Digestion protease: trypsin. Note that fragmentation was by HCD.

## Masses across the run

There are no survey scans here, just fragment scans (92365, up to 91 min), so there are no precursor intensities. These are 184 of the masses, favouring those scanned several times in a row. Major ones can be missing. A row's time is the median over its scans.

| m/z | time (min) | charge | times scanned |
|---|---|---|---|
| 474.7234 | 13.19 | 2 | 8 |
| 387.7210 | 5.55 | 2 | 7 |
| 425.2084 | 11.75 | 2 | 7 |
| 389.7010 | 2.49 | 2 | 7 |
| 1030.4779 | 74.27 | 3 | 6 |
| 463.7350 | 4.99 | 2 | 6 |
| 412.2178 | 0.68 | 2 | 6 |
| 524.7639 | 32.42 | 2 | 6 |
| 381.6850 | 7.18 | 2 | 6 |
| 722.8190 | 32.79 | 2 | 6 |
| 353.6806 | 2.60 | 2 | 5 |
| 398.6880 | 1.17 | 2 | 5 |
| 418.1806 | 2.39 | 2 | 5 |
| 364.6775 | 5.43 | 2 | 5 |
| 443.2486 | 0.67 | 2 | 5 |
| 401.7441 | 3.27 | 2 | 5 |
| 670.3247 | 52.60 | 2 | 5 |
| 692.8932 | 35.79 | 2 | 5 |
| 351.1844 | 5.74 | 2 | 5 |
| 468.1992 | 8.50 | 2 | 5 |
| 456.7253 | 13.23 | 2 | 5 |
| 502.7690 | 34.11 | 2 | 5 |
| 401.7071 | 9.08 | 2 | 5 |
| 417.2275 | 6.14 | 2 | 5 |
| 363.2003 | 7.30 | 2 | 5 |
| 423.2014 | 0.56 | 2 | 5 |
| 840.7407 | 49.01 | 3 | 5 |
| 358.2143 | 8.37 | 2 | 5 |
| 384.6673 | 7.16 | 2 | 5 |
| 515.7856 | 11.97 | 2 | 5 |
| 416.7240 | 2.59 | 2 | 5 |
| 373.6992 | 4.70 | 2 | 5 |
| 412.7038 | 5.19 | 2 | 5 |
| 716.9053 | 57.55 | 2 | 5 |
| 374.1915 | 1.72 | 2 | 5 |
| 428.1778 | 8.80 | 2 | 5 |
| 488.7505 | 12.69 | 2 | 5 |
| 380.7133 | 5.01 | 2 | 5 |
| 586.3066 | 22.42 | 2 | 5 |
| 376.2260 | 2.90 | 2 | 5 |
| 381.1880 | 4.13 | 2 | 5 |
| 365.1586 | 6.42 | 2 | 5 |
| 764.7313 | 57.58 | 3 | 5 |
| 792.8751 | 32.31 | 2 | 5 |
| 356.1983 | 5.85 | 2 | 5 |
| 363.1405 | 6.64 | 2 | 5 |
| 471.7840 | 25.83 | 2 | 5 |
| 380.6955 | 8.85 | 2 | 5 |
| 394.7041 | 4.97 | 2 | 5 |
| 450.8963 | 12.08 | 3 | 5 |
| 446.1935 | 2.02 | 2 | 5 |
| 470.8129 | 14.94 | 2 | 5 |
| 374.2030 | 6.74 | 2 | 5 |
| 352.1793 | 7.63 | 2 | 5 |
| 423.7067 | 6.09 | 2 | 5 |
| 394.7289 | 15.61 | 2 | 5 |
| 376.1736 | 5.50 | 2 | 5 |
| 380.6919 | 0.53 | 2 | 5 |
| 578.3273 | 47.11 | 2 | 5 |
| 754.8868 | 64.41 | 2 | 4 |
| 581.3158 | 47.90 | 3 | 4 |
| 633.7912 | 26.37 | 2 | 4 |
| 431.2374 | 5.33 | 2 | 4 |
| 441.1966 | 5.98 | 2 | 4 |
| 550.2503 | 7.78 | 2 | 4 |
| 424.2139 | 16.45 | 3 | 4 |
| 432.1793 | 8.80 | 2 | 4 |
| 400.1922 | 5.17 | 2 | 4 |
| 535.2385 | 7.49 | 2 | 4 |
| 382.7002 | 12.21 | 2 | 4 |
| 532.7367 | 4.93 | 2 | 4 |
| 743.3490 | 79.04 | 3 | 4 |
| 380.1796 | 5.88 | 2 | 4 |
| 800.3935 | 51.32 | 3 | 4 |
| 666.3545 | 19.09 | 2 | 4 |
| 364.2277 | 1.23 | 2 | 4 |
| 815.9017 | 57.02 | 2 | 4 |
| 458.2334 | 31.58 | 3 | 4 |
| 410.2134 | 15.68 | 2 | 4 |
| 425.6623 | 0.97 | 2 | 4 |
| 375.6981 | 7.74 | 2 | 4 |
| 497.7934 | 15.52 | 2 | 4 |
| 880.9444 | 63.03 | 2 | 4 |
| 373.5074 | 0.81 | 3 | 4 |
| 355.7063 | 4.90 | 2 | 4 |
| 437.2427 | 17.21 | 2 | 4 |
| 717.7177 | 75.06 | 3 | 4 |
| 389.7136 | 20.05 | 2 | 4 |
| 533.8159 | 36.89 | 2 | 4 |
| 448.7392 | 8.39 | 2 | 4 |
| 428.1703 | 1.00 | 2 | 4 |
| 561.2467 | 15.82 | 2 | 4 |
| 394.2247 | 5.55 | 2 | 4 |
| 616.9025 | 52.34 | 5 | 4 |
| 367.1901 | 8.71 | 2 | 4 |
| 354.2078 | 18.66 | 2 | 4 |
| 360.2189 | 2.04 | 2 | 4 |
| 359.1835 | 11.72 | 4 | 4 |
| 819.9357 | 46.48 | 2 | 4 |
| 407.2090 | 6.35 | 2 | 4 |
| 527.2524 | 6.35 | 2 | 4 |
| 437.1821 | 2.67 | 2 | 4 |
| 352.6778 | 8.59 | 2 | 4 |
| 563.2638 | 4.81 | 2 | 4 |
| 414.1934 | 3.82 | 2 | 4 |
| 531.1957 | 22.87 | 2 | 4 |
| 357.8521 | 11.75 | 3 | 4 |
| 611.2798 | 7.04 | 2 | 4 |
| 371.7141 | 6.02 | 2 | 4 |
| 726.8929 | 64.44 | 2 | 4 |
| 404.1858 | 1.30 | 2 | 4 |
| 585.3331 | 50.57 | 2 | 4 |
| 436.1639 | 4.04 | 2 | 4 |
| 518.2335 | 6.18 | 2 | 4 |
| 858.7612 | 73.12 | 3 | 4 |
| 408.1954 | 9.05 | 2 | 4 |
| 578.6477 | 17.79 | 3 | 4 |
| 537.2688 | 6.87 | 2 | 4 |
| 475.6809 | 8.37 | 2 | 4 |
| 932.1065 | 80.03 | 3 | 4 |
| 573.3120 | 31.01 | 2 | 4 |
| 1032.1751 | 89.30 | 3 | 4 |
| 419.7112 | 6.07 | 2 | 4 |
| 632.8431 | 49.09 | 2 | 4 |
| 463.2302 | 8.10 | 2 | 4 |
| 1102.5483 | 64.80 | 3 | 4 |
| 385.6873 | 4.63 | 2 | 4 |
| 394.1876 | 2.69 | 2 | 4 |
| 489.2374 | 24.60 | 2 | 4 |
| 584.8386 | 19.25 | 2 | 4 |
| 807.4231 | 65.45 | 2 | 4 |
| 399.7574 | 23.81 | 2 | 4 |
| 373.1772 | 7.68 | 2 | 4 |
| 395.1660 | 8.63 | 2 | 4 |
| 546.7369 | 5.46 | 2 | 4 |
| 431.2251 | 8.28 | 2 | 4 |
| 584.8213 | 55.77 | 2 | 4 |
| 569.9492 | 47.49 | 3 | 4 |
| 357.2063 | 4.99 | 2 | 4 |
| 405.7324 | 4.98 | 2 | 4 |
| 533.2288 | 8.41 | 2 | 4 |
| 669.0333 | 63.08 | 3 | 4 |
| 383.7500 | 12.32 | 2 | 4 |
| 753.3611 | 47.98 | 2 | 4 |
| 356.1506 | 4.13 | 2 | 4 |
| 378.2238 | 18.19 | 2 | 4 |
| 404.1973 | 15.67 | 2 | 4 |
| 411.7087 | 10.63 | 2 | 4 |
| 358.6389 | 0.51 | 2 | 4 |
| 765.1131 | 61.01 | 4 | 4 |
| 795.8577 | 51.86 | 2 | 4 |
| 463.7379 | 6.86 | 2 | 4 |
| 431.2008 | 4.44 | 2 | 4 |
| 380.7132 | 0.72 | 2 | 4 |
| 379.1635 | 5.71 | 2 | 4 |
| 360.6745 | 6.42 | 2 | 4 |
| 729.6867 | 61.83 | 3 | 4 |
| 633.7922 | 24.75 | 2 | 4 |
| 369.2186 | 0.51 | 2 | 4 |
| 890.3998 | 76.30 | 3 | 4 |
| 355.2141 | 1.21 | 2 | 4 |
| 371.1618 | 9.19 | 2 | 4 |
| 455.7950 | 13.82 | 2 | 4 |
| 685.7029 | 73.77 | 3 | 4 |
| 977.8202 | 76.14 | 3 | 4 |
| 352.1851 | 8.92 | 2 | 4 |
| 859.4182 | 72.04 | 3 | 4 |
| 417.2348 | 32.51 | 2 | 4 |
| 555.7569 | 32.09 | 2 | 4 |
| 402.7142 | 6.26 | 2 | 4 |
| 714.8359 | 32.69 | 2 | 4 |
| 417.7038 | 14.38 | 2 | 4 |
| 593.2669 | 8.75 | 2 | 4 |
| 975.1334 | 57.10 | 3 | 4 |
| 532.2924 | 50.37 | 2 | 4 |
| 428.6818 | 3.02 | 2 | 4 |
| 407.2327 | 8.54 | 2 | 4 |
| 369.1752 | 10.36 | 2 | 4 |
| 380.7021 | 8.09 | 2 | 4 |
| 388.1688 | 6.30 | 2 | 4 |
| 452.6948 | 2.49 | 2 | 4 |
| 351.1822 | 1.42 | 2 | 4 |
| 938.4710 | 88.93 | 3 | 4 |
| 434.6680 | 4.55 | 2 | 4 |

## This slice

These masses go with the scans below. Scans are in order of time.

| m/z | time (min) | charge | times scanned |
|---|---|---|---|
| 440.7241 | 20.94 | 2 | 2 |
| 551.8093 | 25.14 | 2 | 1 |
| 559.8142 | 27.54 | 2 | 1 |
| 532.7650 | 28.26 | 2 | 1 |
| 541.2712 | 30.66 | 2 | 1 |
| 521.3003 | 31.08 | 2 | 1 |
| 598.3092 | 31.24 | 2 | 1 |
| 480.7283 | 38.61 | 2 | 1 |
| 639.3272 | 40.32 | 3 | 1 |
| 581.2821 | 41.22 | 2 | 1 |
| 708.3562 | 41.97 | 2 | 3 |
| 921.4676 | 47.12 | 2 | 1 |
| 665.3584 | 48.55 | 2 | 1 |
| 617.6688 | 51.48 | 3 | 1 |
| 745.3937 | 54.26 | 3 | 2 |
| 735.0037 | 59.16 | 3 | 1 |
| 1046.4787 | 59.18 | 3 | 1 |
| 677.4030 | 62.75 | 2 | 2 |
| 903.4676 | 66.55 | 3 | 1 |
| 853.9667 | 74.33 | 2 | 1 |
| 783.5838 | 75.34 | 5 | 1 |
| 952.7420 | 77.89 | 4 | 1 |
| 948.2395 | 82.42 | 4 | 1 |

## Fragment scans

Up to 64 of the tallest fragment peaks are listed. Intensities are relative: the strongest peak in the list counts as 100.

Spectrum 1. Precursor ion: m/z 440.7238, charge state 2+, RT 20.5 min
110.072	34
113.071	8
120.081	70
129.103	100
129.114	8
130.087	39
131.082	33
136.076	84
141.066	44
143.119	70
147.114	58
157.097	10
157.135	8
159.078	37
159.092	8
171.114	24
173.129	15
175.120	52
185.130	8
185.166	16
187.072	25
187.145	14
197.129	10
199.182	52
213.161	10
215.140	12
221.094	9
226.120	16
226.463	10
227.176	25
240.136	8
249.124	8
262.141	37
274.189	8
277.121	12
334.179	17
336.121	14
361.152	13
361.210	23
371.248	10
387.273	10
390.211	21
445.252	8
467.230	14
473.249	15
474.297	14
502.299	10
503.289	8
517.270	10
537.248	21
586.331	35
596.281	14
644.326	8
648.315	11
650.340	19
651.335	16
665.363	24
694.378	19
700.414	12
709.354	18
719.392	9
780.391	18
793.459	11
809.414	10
Matched peaks:
y1+: 147.114
y2+: 262.141
y3+: 361.210
y4+: 474.297
y6+: 694.378
y7+: 809.414
b2+: 187.072
y1-H2O+: 129.103
y1-NH3+: 130.087
a2+: 159.078
internal GYL: 334.179
internal DGY: 336.121
imm(Y): 136.076
ID: ADGYLVDK [secure, 99%]

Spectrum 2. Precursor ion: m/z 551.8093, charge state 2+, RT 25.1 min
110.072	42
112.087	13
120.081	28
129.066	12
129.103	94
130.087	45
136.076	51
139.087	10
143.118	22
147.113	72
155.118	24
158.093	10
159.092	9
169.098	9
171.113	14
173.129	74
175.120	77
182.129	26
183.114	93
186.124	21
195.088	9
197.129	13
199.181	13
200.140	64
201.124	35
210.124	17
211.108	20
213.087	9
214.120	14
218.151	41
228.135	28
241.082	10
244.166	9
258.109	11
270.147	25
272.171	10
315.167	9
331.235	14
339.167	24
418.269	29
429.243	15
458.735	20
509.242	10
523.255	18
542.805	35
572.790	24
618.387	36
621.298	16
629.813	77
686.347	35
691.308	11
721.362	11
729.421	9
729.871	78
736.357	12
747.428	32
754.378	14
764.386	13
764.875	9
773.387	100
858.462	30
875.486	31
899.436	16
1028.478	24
Matched peaks:
y1+: 147.113
y2+: 218.151
y3+: 331.235
y4+: 418.269
y6+: 618.387
y7+: 747.428
y8+: 875.486
b2+: 228.135
y1-H2O+: 129.103
y1-NH3+: 130.087
y2-NH3+: 201.124
y7-H2O+: 729.421
y8-NH3+: 858.462
y8-H2O++: 429.243
b2-H2O+: 210.124
b2-NH3+: 211.108
b3-NH3+: 339.167
b7-H2O+: 754.378
a2+: 200.140
precursor-H2O++: 542.805
ID: QVQESLSLAK [secure, 99%]

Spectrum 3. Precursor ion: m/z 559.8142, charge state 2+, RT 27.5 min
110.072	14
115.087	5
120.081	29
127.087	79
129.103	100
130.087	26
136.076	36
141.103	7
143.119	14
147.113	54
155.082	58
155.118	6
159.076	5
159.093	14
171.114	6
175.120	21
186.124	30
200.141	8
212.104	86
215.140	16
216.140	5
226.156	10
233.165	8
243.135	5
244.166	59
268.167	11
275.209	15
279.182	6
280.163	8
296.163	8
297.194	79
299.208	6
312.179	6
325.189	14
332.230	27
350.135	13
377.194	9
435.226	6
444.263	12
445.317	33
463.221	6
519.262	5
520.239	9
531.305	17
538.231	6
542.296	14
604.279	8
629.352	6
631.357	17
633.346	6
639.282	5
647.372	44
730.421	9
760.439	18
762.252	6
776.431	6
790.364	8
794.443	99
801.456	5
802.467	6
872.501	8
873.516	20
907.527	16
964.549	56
Matched peaks:
y1+: 147.113
y2+: 275.209
y3+: 332.230
y4+: 445.317
y6+: 647.372
y7+: 794.443
y8+: 907.527
y9+: 964.549
y10++: 531.305
b2+: 155.082
b3+: 212.104
b4+: 325.189
y1-H2O+: 129.103
y1-NH3+: 130.087
y7-H2O+: 776.431
a2+: 127.087
a4+: 297.194
internal GL-CO: 143.119
internal GL: 171.114
internal GK: 186.124
internal PGL: 268.167
internal IGK: 299.208
internal FSD: 350.135
internal LFSD: 463.221
imm(F): 120.081
ID: GPGLFSDIGKK [secure, 99%]

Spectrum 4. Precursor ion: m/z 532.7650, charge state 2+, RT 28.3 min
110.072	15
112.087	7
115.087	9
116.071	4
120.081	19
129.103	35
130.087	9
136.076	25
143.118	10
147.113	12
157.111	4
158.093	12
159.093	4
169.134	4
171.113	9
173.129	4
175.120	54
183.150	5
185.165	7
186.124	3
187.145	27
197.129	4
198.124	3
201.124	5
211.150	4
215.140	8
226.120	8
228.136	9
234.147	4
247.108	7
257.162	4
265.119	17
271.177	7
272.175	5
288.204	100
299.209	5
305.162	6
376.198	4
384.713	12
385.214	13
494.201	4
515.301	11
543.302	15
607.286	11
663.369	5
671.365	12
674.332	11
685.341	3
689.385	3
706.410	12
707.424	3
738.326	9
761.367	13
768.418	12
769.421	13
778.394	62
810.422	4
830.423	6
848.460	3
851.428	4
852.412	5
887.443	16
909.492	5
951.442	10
Matched peaks:
y1+: 175.120
y4+: 494.201
y5+: 607.286
y6+: 738.326
y9+: 951.442
b2+: 171.113
b3+: 228.136
y1-NH3+: 158.093
y6-CH4SO+: 674.332
y8-CH4SO+: 830.423
y9-CH4SO+: 887.443
a2+: 143.118
imm(R-NH3): 112.087
ID: IGGVMIM(ox)GDR [secure, 98%]

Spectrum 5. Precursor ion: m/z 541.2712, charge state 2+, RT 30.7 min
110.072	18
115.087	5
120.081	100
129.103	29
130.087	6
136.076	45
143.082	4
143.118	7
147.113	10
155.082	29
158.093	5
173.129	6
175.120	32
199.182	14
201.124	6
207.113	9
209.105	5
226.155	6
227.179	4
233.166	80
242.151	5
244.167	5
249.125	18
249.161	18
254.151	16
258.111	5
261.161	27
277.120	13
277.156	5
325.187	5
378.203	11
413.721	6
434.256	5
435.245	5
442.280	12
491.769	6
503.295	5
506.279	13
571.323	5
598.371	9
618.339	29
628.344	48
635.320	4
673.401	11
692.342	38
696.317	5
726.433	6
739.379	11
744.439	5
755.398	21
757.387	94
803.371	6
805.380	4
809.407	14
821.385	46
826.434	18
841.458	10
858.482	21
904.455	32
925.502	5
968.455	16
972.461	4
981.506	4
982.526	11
Matched peaks:
y1+: 175.120
y3+: 435.245
y4+: 506.279
y5+: 635.320
y6+: 692.342
y7+: 821.385
y8+: 968.455
b2+: 261.161
y1-NH3+: 158.093
y4-CH4SO+: 442.280
y5-CH4SO+: 571.323
y6-CH4SO+: 628.344
y7-CH4SO+: 757.387
y7-H2O+: 803.371
y8-CH4SO+: 904.455
a2+: 233.166
internal GEA: 258.111
imm(F): 120.081
ID: IFEGEALM(ox)R [secure, 99%]

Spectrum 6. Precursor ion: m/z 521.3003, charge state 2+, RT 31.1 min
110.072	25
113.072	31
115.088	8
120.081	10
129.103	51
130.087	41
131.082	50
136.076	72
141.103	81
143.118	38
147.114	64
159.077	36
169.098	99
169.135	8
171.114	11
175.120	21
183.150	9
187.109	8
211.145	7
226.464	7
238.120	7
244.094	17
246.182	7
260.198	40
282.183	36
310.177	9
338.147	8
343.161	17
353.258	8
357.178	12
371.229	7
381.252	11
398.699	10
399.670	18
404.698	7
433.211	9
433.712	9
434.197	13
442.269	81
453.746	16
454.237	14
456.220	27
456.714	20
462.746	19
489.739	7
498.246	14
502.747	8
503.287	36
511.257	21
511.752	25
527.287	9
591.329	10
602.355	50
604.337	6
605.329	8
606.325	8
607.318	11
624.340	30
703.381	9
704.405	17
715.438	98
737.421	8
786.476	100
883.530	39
Matched peaks:
y1+: 147.114
y2+: 260.198
y4+: 503.287
y5+: 602.355
y6+: 715.438
y7+: 786.476
y8+: 883.530
y8++: 442.269
b2+: 159.077
y1-H2O+: 129.103
y1-NH3+: 130.087
y3-H2O+: 371.229
b3-H2O+: 238.120
a2+: 131.082
internal PA-CO: 141.103
internal PA: 169.098
internal NE: 244.094
internal PAL: 282.183
internal VNE: 343.161
internal NEI: 357.178
internal PALV: 381.252
internal PALVNE: 624.340
ID: GTPALVNEIK [secure, 99%]

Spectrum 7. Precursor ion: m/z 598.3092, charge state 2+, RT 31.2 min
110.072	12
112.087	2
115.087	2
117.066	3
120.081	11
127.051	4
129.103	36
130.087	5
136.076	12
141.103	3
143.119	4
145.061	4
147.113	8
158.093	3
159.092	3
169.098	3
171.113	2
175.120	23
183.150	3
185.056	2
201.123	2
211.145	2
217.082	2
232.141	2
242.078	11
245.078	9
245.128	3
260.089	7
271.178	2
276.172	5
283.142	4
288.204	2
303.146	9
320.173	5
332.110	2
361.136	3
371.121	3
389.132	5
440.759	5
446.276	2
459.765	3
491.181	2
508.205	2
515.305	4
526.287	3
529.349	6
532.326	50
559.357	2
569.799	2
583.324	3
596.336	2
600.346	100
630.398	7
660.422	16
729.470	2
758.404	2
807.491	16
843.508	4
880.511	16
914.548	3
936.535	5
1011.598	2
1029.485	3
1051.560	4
Matched peaks:
y1+: 175.120
y2+: 288.204
y4+: 532.326
y5+: 660.422
y6+: 807.491
y7+: 936.535
y8+: 1051.560
y8++: 526.287
y9++: 569.799
b2+: 145.061
b3+: 260.089
b4+: 389.132
y1-NH3+: 158.093
y2-NH3+: 271.178
y7-H2O++: 459.765
b2-H2O+: 127.051
b3-H2O+: 242.078
b4-H2O+: 371.121
a2+: 117.066
a4+: 361.136
internal SDE: 332.110
imm(R-NH3): 112.087
imm(F): 120.081
ID: GSDEFKPFIR [secure, 99%]

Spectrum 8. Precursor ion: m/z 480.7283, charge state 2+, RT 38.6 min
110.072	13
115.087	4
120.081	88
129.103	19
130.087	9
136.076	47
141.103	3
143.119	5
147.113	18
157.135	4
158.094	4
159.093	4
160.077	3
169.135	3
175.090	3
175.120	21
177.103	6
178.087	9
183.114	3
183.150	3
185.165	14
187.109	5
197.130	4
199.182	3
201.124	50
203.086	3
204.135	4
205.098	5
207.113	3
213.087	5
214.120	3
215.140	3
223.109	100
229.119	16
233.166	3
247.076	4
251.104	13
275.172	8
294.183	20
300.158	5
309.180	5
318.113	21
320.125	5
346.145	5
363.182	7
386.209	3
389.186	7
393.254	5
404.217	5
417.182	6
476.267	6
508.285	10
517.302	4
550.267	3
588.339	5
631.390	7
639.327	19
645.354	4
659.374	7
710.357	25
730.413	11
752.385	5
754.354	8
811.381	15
Matched peaks:
y1+: 147.113
y2+: 294.183
y3+: 393.254
y4+: 508.285
y6+: 710.357
b2+: 251.104
y1-H2O+: 129.103
y1-NH3+: 130.087
a2+: 223.109
internal AM-CO: 175.090
internal AM: 203.086
internal MD: 247.076
internal AMD: 318.113
internal MDV: 346.145
internal AMDV: 417.182
imm(F): 120.081
imm(Y): 136.076
ID: SYAMDVFK [secure, 99%]
Further peaks fit a co-eluting peptide: DLAAAIEAGK, charge 2, m/z 479.76; its peaks: y2+ 204.135, b2+ 229.119, y3+ 275.172, b3+ 300.158, y4+ 404.217, y5+ 517.302, y6+ 588.339, y7+ 659.374, y8+ 730.413

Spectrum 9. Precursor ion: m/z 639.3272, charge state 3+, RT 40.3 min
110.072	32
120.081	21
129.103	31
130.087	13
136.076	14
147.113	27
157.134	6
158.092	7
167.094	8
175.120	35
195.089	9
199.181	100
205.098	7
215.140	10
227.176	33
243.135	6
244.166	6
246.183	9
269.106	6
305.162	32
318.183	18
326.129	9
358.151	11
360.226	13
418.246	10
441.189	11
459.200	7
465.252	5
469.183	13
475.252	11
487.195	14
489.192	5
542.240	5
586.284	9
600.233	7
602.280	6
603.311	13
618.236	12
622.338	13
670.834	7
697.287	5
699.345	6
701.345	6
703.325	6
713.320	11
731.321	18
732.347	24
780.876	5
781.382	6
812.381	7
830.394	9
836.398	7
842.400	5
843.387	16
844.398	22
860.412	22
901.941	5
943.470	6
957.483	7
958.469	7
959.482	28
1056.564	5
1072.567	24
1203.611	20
Matched peaks:
y1+: 147.113
y2+: 246.183
y3+: 360.226
y4+: 475.252
y5+: 603.311
y6+: 732.347
y7+: 860.412
y8+: 959.482
y9+: 1072.567
y10+: 1203.611
y11++: 670.834
y12++: 699.345
y13++: 780.876
y15++: 901.941
b2+: 227.176
b7+: 844.398
b8+: 957.483
b9+: 1056.564
y1-H2O+: 129.103
y1-NH3+: 130.087
y5-NH3+: 586.284
y7-H2O+: 842.400
y7-NH3+: 843.387
y14-H2O++: 836.398
a2+: 199.181
internal GH-CO: 167.094
internal GH: 195.089
internal LE-CO: 215.140
internal LE: 243.135
internal HM: 269.106
internal GHM: 326.129
internal YGH: 358.151
internal EYGH: 487.195
internal YGHM: 489.192
imm(H): 110.072
imm(Y): 136.076
y13++ iso1: 781.382
ID: LLEYGHMLVQEQDNVK [secure, 99%]

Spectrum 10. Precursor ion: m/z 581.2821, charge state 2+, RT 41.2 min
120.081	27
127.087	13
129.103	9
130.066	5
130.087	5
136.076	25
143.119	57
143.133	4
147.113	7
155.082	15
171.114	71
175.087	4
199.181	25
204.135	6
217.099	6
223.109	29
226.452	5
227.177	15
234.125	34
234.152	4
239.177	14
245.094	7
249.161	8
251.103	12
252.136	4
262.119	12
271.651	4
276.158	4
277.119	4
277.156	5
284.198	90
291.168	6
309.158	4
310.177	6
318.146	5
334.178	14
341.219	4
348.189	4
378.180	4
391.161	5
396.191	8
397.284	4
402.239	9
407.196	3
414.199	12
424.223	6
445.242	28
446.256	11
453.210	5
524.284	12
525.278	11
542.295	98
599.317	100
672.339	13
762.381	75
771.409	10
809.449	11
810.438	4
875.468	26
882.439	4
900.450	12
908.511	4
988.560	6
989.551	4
Matched peaks:
y1+: 147.113
y2+: 310.177
y3+: 424.223
y5+: 672.339
y6+: 771.409
y7+: 900.450
b2+: 262.119
b3+: 391.161
y1-H2O+: 129.103
y1-NH3+: 130.087
y3-NH3+: 407.196
y7-H2O+: 882.439
b2-NH3+: 245.094
a2+: 234.125
imm(F): 120.081
imm(Y): 136.076
ID: NFEVFTNYK [secure, 99%]
Further peaks fit a co-eluting peptide: GILLYGPPGSGK, charge 2, m/z 579.83; its peaks: b2+ 171.114, y2+ 204.135, b3+ 284.198, y3+ 291.168, y4+ 348.189, b4+ 397.284, y5+ 445.242, y6+ 542.295, y7+ 599.317, y8+ 762.381, y9+ 875.468

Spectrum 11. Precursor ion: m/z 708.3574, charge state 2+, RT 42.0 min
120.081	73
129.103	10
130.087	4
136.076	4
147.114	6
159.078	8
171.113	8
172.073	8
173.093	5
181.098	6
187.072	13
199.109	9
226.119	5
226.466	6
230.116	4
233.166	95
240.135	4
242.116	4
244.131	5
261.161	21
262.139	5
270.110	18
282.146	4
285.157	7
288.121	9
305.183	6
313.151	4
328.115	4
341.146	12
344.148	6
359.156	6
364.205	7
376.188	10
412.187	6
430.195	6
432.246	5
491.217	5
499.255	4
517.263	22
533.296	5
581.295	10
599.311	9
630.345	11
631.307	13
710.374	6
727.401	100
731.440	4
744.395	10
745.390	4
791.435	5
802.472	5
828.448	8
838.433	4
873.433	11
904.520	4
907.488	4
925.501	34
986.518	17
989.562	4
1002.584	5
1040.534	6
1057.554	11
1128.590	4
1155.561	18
Matched peaks:
y1+: 147.114
y3+: 305.183
y5+: 517.263
y6+: 631.307
y7+: 744.395
y8+: 873.433
y9+: 986.518
y10+: 1057.554
y11+: 1128.590
b2+: 187.072
b3+: 288.121
b4+: 359.156
b5+: 430.195
y1-H2O+: 129.103
y1-NH3+: 130.087
y5-H2O+: 499.255
y10-NH3+: 1040.534
b3-H2O+: 270.110
b4-H2O+: 341.146
b5-H2O+: 412.187
a2+: 159.078
internal ATA-H2O: 226.119
internal ATA: 244.131
ID: DATAALEINPDSAK [uncertain, 50%]; else DATAALELNPDSAK [uncertain, 50%]
The I/L forms fit the peaks equally well.

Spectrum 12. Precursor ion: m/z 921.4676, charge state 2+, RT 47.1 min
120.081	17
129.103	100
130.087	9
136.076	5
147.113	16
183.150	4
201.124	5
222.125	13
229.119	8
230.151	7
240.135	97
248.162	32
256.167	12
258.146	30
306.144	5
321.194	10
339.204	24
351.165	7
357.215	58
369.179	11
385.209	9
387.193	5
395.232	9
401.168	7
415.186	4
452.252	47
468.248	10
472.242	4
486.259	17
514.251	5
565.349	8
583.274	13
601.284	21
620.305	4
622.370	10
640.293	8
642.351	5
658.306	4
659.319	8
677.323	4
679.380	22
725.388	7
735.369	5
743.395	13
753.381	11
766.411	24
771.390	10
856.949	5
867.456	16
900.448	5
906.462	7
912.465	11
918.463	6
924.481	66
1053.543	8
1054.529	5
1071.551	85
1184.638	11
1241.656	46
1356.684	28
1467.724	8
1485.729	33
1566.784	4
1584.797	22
Matched peaks:
y1+: 147.113
y2+: 248.162
y3+: 395.232
y4+: 452.252
y7+: 679.380
y8+: 766.411
y9+: 867.456
y10+: 924.481
y11+: 1071.551
y12+: 1184.638
y13+: 1241.656
y14+: 1356.684
y15+: 1485.729
y16+: 1584.797
y17++: 856.949
b2+: 258.146
b3+: 357.215
b4+: 486.259
b5+: 601.284
b6+: 658.306
b7+: 771.390
b8+: 918.463
y1-H2O+: 129.103
y1-NH3+: 130.087
y11-H2O+: 1053.543
y11-NH3+: 1054.529
y15-H2O+: 1467.724
y16-H2O+: 1566.784
b2-H2O+: 240.135
b3-H2O+: 339.204
b4-H2O+: 468.248
b5-H2O+: 583.274
b6-H2O+: 640.293
b7-H2O+: 753.381
b8-H2O+: 900.448
a2+: 230.151
a7+: 743.395
precursor-H2O++: 912.465
internal VE-CO: 201.124
internal VE: 229.119
internal FGT: 306.144
internal VEDG: 401.168
internal EDGI: 415.186
internal KVED: 472.242
imm(F): 120.081
ID: EKVEDGIFGTSGGIGFTK [secure, 99%]

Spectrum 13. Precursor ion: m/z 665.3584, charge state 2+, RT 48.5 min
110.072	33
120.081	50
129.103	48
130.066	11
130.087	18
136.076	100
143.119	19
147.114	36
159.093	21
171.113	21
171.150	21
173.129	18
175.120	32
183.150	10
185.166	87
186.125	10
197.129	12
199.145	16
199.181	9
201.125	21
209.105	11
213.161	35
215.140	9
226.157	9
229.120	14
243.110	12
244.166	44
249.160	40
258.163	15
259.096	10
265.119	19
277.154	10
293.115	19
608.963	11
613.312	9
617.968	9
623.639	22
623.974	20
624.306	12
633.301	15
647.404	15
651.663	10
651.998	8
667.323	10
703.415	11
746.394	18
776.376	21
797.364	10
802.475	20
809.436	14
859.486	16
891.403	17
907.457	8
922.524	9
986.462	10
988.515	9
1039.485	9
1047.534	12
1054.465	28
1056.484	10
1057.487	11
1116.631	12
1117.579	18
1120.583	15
Matched peaks:
y1+: 147.114
y2+: 244.166
y6+: 633.301
y7+: 746.394
y8+: 859.486
y9+: 988.515
y10+: 1117.579
b2+: 213.161
y1-H2O+: 129.103
y1-NH3+: 130.087
y2-H2O+: 226.157
a2+: 185.166
ID: LVEEIISNGMPK [secure, 99%]
Further peaks fit a co-eluting peptide: LYYDYYFQR, charge 2, m/z 665.81; its peaks: y1+ 175.120, b2+ 277.154, y4+ 613.312, y5+ 776.376, y6+ 891.403, y7+ 1054.465

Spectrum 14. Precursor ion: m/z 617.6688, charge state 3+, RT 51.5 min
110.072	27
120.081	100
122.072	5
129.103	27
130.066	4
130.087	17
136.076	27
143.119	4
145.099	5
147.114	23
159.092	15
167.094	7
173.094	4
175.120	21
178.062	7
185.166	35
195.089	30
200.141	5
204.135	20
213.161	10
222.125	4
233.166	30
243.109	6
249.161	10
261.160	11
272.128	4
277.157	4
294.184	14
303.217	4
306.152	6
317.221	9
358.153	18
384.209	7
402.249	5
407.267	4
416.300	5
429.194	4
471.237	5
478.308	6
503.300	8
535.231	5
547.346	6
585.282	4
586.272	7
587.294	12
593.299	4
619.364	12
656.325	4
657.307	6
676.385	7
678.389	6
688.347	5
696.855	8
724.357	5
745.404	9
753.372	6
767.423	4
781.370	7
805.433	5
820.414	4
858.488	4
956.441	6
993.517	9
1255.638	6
Matched peaks:
y1+: 147.114
y2+: 204.135
y3+: 317.221
y4+: 503.300
y6+: 745.404
y7+: 858.488
y12+: 1255.638
y13++: 696.855
b2+: 213.161
b8+: 767.423
b10+: 993.517
y1-H2O+: 129.103
y1-NH3+: 130.087
y13-NH3++: 688.347
a2+: 185.166
internal HG-CO: 167.094
internal HG: 195.089
internal NQ: 243.109
imm(H): 110.072
imm(F): 120.081
imm(W): 159.092
ID: IVFVHGGGPEINQWLGK [secure, 99%]

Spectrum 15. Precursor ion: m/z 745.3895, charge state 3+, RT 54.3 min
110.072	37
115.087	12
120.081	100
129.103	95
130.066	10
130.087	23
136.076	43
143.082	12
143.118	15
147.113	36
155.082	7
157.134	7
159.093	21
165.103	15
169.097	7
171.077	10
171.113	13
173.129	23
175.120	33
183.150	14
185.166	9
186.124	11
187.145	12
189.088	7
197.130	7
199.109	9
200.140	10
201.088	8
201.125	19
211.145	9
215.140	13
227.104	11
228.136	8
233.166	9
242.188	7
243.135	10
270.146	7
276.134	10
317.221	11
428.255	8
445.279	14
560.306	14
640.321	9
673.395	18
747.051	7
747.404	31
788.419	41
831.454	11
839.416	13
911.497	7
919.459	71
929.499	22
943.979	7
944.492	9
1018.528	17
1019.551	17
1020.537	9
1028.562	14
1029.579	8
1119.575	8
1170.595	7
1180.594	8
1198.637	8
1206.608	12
Matched peaks:
y1+: 147.113
y3+: 317.221
y4+: 445.279
y5+: 560.306
y6+: 673.395
y7+: 788.419
y8+: 919.459
y9+: 1018.528
y10+: 1119.575
y11+: 1206.608
b2+: 242.188
b9+: 929.499
b10+: 1028.562
y1-H2O+: 129.103
y1-NH3+: 130.087
y4-NH3+: 428.255
b12-H2O+: 1198.637
ID: LKAEIESTGVSTVMDLDQGLK [secure, 99%]

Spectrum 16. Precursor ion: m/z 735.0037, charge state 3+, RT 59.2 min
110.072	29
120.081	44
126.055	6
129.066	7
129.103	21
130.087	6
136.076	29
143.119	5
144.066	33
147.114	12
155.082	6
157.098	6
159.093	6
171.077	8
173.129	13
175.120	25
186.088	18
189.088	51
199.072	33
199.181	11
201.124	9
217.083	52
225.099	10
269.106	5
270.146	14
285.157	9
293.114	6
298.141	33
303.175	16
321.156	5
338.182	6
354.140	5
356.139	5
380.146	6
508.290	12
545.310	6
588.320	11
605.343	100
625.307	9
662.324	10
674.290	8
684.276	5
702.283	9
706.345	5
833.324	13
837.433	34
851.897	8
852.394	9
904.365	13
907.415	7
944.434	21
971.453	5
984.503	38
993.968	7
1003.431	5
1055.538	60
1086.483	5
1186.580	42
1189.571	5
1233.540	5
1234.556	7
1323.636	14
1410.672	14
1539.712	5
Matched peaks:
y1+: 175.120
y2+: 338.182
y4+: 508.290
y5+: 605.343
y5++: 303.175
y7+: 837.433
y8+: 984.503
y9+: 1055.538
y10+: 1186.580
y11+: 1323.636
y11++: 662.324
y12+: 1410.672
y13+: 1539.712
y14++: 851.897
y16++: 944.434
y17++: 993.968
b2+: 217.083
y2-NH3+: 321.156
y5-NH3+: 588.320
y15-NH3++: 907.415
b2-H2O+: 199.072
b3-H2O+: 298.141
a2+: 189.088
internal VG-CO: 129.103
internal PG: 155.082
internal VG: 157.098
internal TV-CO: 173.129
internal GQ: 186.088
internal TV: 201.124
internal SH: 225.099
internal HM: 269.106
internal VGQ: 285.157
internal YE: 293.114
internal ESH: 354.140
internal SHM: 356.139
internal YES: 380.146
imm(H): 110.072
imm(F): 120.081
imm(Y): 136.076
y14++ iso1: 852.394
ID: DTVGQYESHMAFTMPGLYR [secure, 99%]

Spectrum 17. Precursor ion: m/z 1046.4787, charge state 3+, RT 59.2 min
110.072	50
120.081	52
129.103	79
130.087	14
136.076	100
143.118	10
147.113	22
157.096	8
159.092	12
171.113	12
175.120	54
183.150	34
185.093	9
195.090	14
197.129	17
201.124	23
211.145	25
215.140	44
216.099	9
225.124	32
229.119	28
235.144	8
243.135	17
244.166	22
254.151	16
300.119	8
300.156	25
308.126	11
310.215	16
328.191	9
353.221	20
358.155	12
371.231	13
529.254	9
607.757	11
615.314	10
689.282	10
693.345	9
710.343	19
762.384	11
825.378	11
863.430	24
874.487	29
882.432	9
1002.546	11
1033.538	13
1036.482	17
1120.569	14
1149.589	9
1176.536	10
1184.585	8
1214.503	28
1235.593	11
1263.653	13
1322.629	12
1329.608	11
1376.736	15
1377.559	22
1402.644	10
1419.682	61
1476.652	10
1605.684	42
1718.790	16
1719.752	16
Matched peaks:
y1+: 147.113
y2+: 244.166
y5+: 615.314
y6+: 762.384
y7+: 863.430
y9+: 1033.538
y10+: 1120.569
y11+: 1235.593
y12+: 1322.629
y13+: 1419.682
y13++: 710.343
b3+: 308.126
b10+: 1214.503
b10++: 607.757
b11+: 1377.559
b11++: 689.282
b12+: 1476.652
b13+: 1605.684
y1-H2O+: 129.103
y1-NH3+: 130.087
y13-NH3+: 1402.644
internal PSD: 300.119
imm(F): 120.081
imm(Y): 136.076
ID: SGYFDETREEYVEIPSDSGITFNEQPK [secure, 99%]

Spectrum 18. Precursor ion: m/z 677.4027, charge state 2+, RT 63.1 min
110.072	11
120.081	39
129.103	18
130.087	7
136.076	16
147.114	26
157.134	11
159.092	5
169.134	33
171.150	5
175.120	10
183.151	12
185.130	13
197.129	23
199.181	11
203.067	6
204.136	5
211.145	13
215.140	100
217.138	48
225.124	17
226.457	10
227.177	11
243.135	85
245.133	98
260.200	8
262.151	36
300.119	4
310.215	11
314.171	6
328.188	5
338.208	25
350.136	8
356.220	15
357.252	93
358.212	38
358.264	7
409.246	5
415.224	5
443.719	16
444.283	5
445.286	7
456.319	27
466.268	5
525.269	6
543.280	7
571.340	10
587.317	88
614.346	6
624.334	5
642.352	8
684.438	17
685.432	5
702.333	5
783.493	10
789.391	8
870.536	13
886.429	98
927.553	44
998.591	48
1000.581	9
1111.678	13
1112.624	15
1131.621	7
Matched peaks:
y1+: 147.114
y2+: 260.200
y3+: 357.252
y4+: 456.319
y5+: 571.340
y6+: 684.438
y7+: 783.493
y8+: 870.536
y9+: 927.553
y10+: 998.591
y11+: 1111.678
b2+: 243.135
b3+: 356.220
y1-H2O+: 129.103
y1-NH3+: 130.087
b2-H2O+: 225.124
b3-H2O+: 338.208
b4-H2O+: 409.246
b5-H2O+: 466.268
a2+: 215.140
internal IA-CO: 157.134
internal VP-CO: 169.134
internal PL-CO: 183.151
internal IA: 185.130
internal VP: 197.129
internal LI-CO: 199.181
internal PL: 211.145
internal LI: 227.177
internal VPL: 310.215
internal VLD: 328.188
internal SVLD: 415.224
ID: ELIAGSVLDVPLK [secure, 99%]

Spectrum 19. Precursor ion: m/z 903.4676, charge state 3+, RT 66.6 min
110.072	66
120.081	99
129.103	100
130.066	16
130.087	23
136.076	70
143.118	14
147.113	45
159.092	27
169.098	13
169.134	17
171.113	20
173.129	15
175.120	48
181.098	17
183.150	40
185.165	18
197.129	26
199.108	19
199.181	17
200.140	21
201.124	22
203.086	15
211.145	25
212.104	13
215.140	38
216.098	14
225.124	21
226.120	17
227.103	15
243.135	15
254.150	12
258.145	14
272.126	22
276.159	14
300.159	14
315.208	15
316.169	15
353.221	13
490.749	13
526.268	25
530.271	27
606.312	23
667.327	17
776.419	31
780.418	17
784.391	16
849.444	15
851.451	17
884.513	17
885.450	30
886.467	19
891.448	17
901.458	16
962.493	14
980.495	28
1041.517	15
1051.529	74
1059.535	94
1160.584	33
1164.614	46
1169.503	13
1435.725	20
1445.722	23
Matched peaks:
y1+: 147.113
y2+: 276.159
y5+: 606.312
y7+: 776.419
y8+: 891.448
y9+: 962.493
y10+: 1059.535
y10++: 530.271
y11+: 1160.584
y14+: 1445.722
b2+: 203.086
b3+: 316.169
b6+: 667.327
b7+: 780.418
b8+: 851.451
b9+: 980.495
b9++: 490.749
b10+: 1051.529
b10++: 526.268
b11+: 1164.614
b14+: 1435.725
y1-H2O+: 129.103
y1-NH3+: 130.087
y2-H2O+: 258.145
y10-H2O+: 1041.517
internal GI-CO: 143.118
internal PA: 169.098
internal GI: 171.113
internal IS-CO: 173.129
internal TP-H2O: 181.098
internal IT-H2O: 197.129
internal TP: 199.108
internal IS: 201.124
internal IT: 215.140
internal AEA: 272.126
internal DIA: 300.159
imm(H): 110.072
ID: MAIVHDIAEAIVGDITPADGISKDEK [secure, 99%]

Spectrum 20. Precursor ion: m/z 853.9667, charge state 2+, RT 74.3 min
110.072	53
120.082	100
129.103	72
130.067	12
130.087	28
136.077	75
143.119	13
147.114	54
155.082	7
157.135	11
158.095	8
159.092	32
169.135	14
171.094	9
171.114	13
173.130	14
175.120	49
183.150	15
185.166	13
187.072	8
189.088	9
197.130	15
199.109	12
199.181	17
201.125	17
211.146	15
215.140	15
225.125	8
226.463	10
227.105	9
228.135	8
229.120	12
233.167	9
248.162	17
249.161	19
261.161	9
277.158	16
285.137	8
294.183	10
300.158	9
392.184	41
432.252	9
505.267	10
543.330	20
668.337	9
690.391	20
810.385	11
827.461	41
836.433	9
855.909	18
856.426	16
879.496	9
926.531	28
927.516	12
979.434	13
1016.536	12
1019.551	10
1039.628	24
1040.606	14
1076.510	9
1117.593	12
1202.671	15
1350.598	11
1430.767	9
Matched peaks:
y1+: 175.120
y5+: 543.330
y6+: 690.391
y7+: 827.461
y8+: 926.531
y9+: 1039.628
y10+: 1202.671
y12+: 1430.767
b2+: 277.158
b3+: 392.184
b4+: 505.267
b5+: 668.337
y1-NH3+: 158.095
a2+: 249.161
internal VA-CO: 143.119
internal PV-CO: 169.135
internal VA: 171.114
internal PV: 197.130
internal LD-CO: 201.125
internal LD: 229.120
internal HF: 285.137
imm(H): 110.072
imm(F): 120.082
imm(Y): 136.077
ID: YLDLYLVHFPVATR [secure, 99%]

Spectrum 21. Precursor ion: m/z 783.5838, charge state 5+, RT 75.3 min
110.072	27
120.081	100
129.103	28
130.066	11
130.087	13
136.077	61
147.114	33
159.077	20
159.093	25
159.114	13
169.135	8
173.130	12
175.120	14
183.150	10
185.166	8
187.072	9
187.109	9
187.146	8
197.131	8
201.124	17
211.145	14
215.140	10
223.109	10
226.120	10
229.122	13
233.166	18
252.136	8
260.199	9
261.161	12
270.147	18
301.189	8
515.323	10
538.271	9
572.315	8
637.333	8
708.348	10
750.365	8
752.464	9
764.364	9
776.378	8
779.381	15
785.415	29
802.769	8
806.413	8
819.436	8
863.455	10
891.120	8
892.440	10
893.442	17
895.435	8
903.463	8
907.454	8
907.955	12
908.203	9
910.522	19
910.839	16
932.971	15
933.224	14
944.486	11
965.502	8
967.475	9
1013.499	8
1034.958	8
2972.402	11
Matched peaks:
y1+: 175.120
y7+: 893.442
y15++: 806.413
y17++: 944.486
b2+: 187.072
a2+: 159.077
internal AGP: 226.120
imm(H): 110.072
imm(Y): 136.077
imm(W): 159.093
ID: DATSEAIRDWVTNVETTHYILGSVAGPHPYPMMVR [uncertain, 60%]; else other [uncertain, 40%]

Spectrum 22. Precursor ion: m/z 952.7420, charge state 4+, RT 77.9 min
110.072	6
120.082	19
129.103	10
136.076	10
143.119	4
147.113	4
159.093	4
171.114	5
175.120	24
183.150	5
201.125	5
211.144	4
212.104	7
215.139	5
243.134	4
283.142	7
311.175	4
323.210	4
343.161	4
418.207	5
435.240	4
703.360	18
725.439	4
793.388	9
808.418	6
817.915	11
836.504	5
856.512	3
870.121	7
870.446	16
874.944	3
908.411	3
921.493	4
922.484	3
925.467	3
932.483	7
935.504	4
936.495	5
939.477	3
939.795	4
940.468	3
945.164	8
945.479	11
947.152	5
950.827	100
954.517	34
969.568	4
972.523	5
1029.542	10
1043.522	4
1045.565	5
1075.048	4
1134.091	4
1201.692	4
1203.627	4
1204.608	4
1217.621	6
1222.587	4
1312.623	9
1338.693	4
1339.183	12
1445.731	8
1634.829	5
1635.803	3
Matched peaks:
y1+: 175.120
y8+: 1043.522
y11+: 1312.623
y14+: 1634.829
y14++: 817.915
y15++: 874.944
y19++: 1075.048
b2+: 171.114
a2+: 143.119
imm(F): 120.082
imm(Y): 136.076
ID: VASISLSPNVPGQIFM(ox)GLMVNPPKPGDISYDQYVR as its M+2 isotope [outside chance, 25%]; else VASISLSPNVP(ox)GQIFMGLMVNPPKPGDISYDQYVR as its M+2 isotope [outside chance, 25%]; else other [uncertain, 50%]
These differ only in where the modification sits.

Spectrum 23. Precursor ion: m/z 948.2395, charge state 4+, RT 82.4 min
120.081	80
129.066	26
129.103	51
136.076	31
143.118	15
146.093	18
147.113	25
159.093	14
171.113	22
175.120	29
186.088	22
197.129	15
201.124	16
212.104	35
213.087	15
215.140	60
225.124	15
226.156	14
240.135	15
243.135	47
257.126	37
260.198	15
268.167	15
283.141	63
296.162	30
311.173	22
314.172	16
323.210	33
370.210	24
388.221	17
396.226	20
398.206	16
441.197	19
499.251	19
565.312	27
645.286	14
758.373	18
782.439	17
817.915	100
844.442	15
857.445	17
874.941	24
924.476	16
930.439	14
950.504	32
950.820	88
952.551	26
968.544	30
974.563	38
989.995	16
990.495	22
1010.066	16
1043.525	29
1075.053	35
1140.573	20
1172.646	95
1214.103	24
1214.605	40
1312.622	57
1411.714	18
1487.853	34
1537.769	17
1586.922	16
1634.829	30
Matched peaks:
y1+: 175.120
y4+: 565.312
y7+: 930.439
y8+: 1043.525
y11+: 1312.622
y13+: 1537.769
y14+: 1634.829
y14++: 817.915
y15++: 874.941
y16++: 924.476
y17++: 989.995
y19++: 1075.053
y20++: 1140.573
y21++: 1214.103
y25++: 1411.714
b2+: 171.113
b10+: 968.544
b3-H2O+: 240.135
a2+: 143.118
internal PGQ: 283.141
internal PNV: 311.173
internal PPK: 323.210
internal PGQI: 396.226
internal SPNV: 398.206
imm(F): 120.081
imm(Y): 136.076
y17++ iso1: 990.495
y21++ iso1: 1214.605
ID: VASISLSPNVPGQIFMGLMVNPPKPGDISYDQYVR [probable, 90%]

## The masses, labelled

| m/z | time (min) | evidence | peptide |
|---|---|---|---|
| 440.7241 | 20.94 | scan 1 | ADGYLVDK |
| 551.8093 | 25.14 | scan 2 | QVQESLSLAK |
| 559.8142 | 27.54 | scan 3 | GPGLFSDIGKK |
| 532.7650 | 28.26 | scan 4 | IGGVMIM(ox)GDR |
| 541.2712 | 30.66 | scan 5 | IFEGEALM(ox)R |
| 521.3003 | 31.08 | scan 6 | GTPALVNEIK |
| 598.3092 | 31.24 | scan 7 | GSDEFKPFIR |
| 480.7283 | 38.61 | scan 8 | SYAMDVFK |
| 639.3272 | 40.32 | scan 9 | LLEYGHMLVQEQDNVK |
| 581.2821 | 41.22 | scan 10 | NFEVFTNYK |
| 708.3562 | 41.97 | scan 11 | DATAALEINPDSAK (I or L uncertain) |
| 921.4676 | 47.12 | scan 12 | EKVEDGIFGTSGGIGFTK |
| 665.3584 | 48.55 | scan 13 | LVEEIISNGMPK |
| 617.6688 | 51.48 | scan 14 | IVFVHGGGPEINQWLGK |
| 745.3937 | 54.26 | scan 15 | LKAEIESTGVSTVMDLDQGLK |
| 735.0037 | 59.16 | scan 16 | DTVGQYESHMAFTMPGLYR |
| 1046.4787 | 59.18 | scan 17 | SGYFDETREEYVEIPSDSGITFNEQPK |
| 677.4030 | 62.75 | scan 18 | ELIAGSVLDVPLK |
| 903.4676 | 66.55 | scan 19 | MAIVHDIAEAIVGDITPADGISKDEK |
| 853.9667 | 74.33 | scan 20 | YLDLYLVHFPVATR |
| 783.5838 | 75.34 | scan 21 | DATSEAIRDWVTNVETTHYILGSVAGPHPYPMMVR (uncertain) |
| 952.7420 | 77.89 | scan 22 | VASISLSPNVPGQIFM(ox)GLMVNPPKPGDISYDQYVR as its M+2 isotope (only a guess) |
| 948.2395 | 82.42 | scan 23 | VASISLSPNVPGQIFMGLMVNPPKPGDISYDQYVR |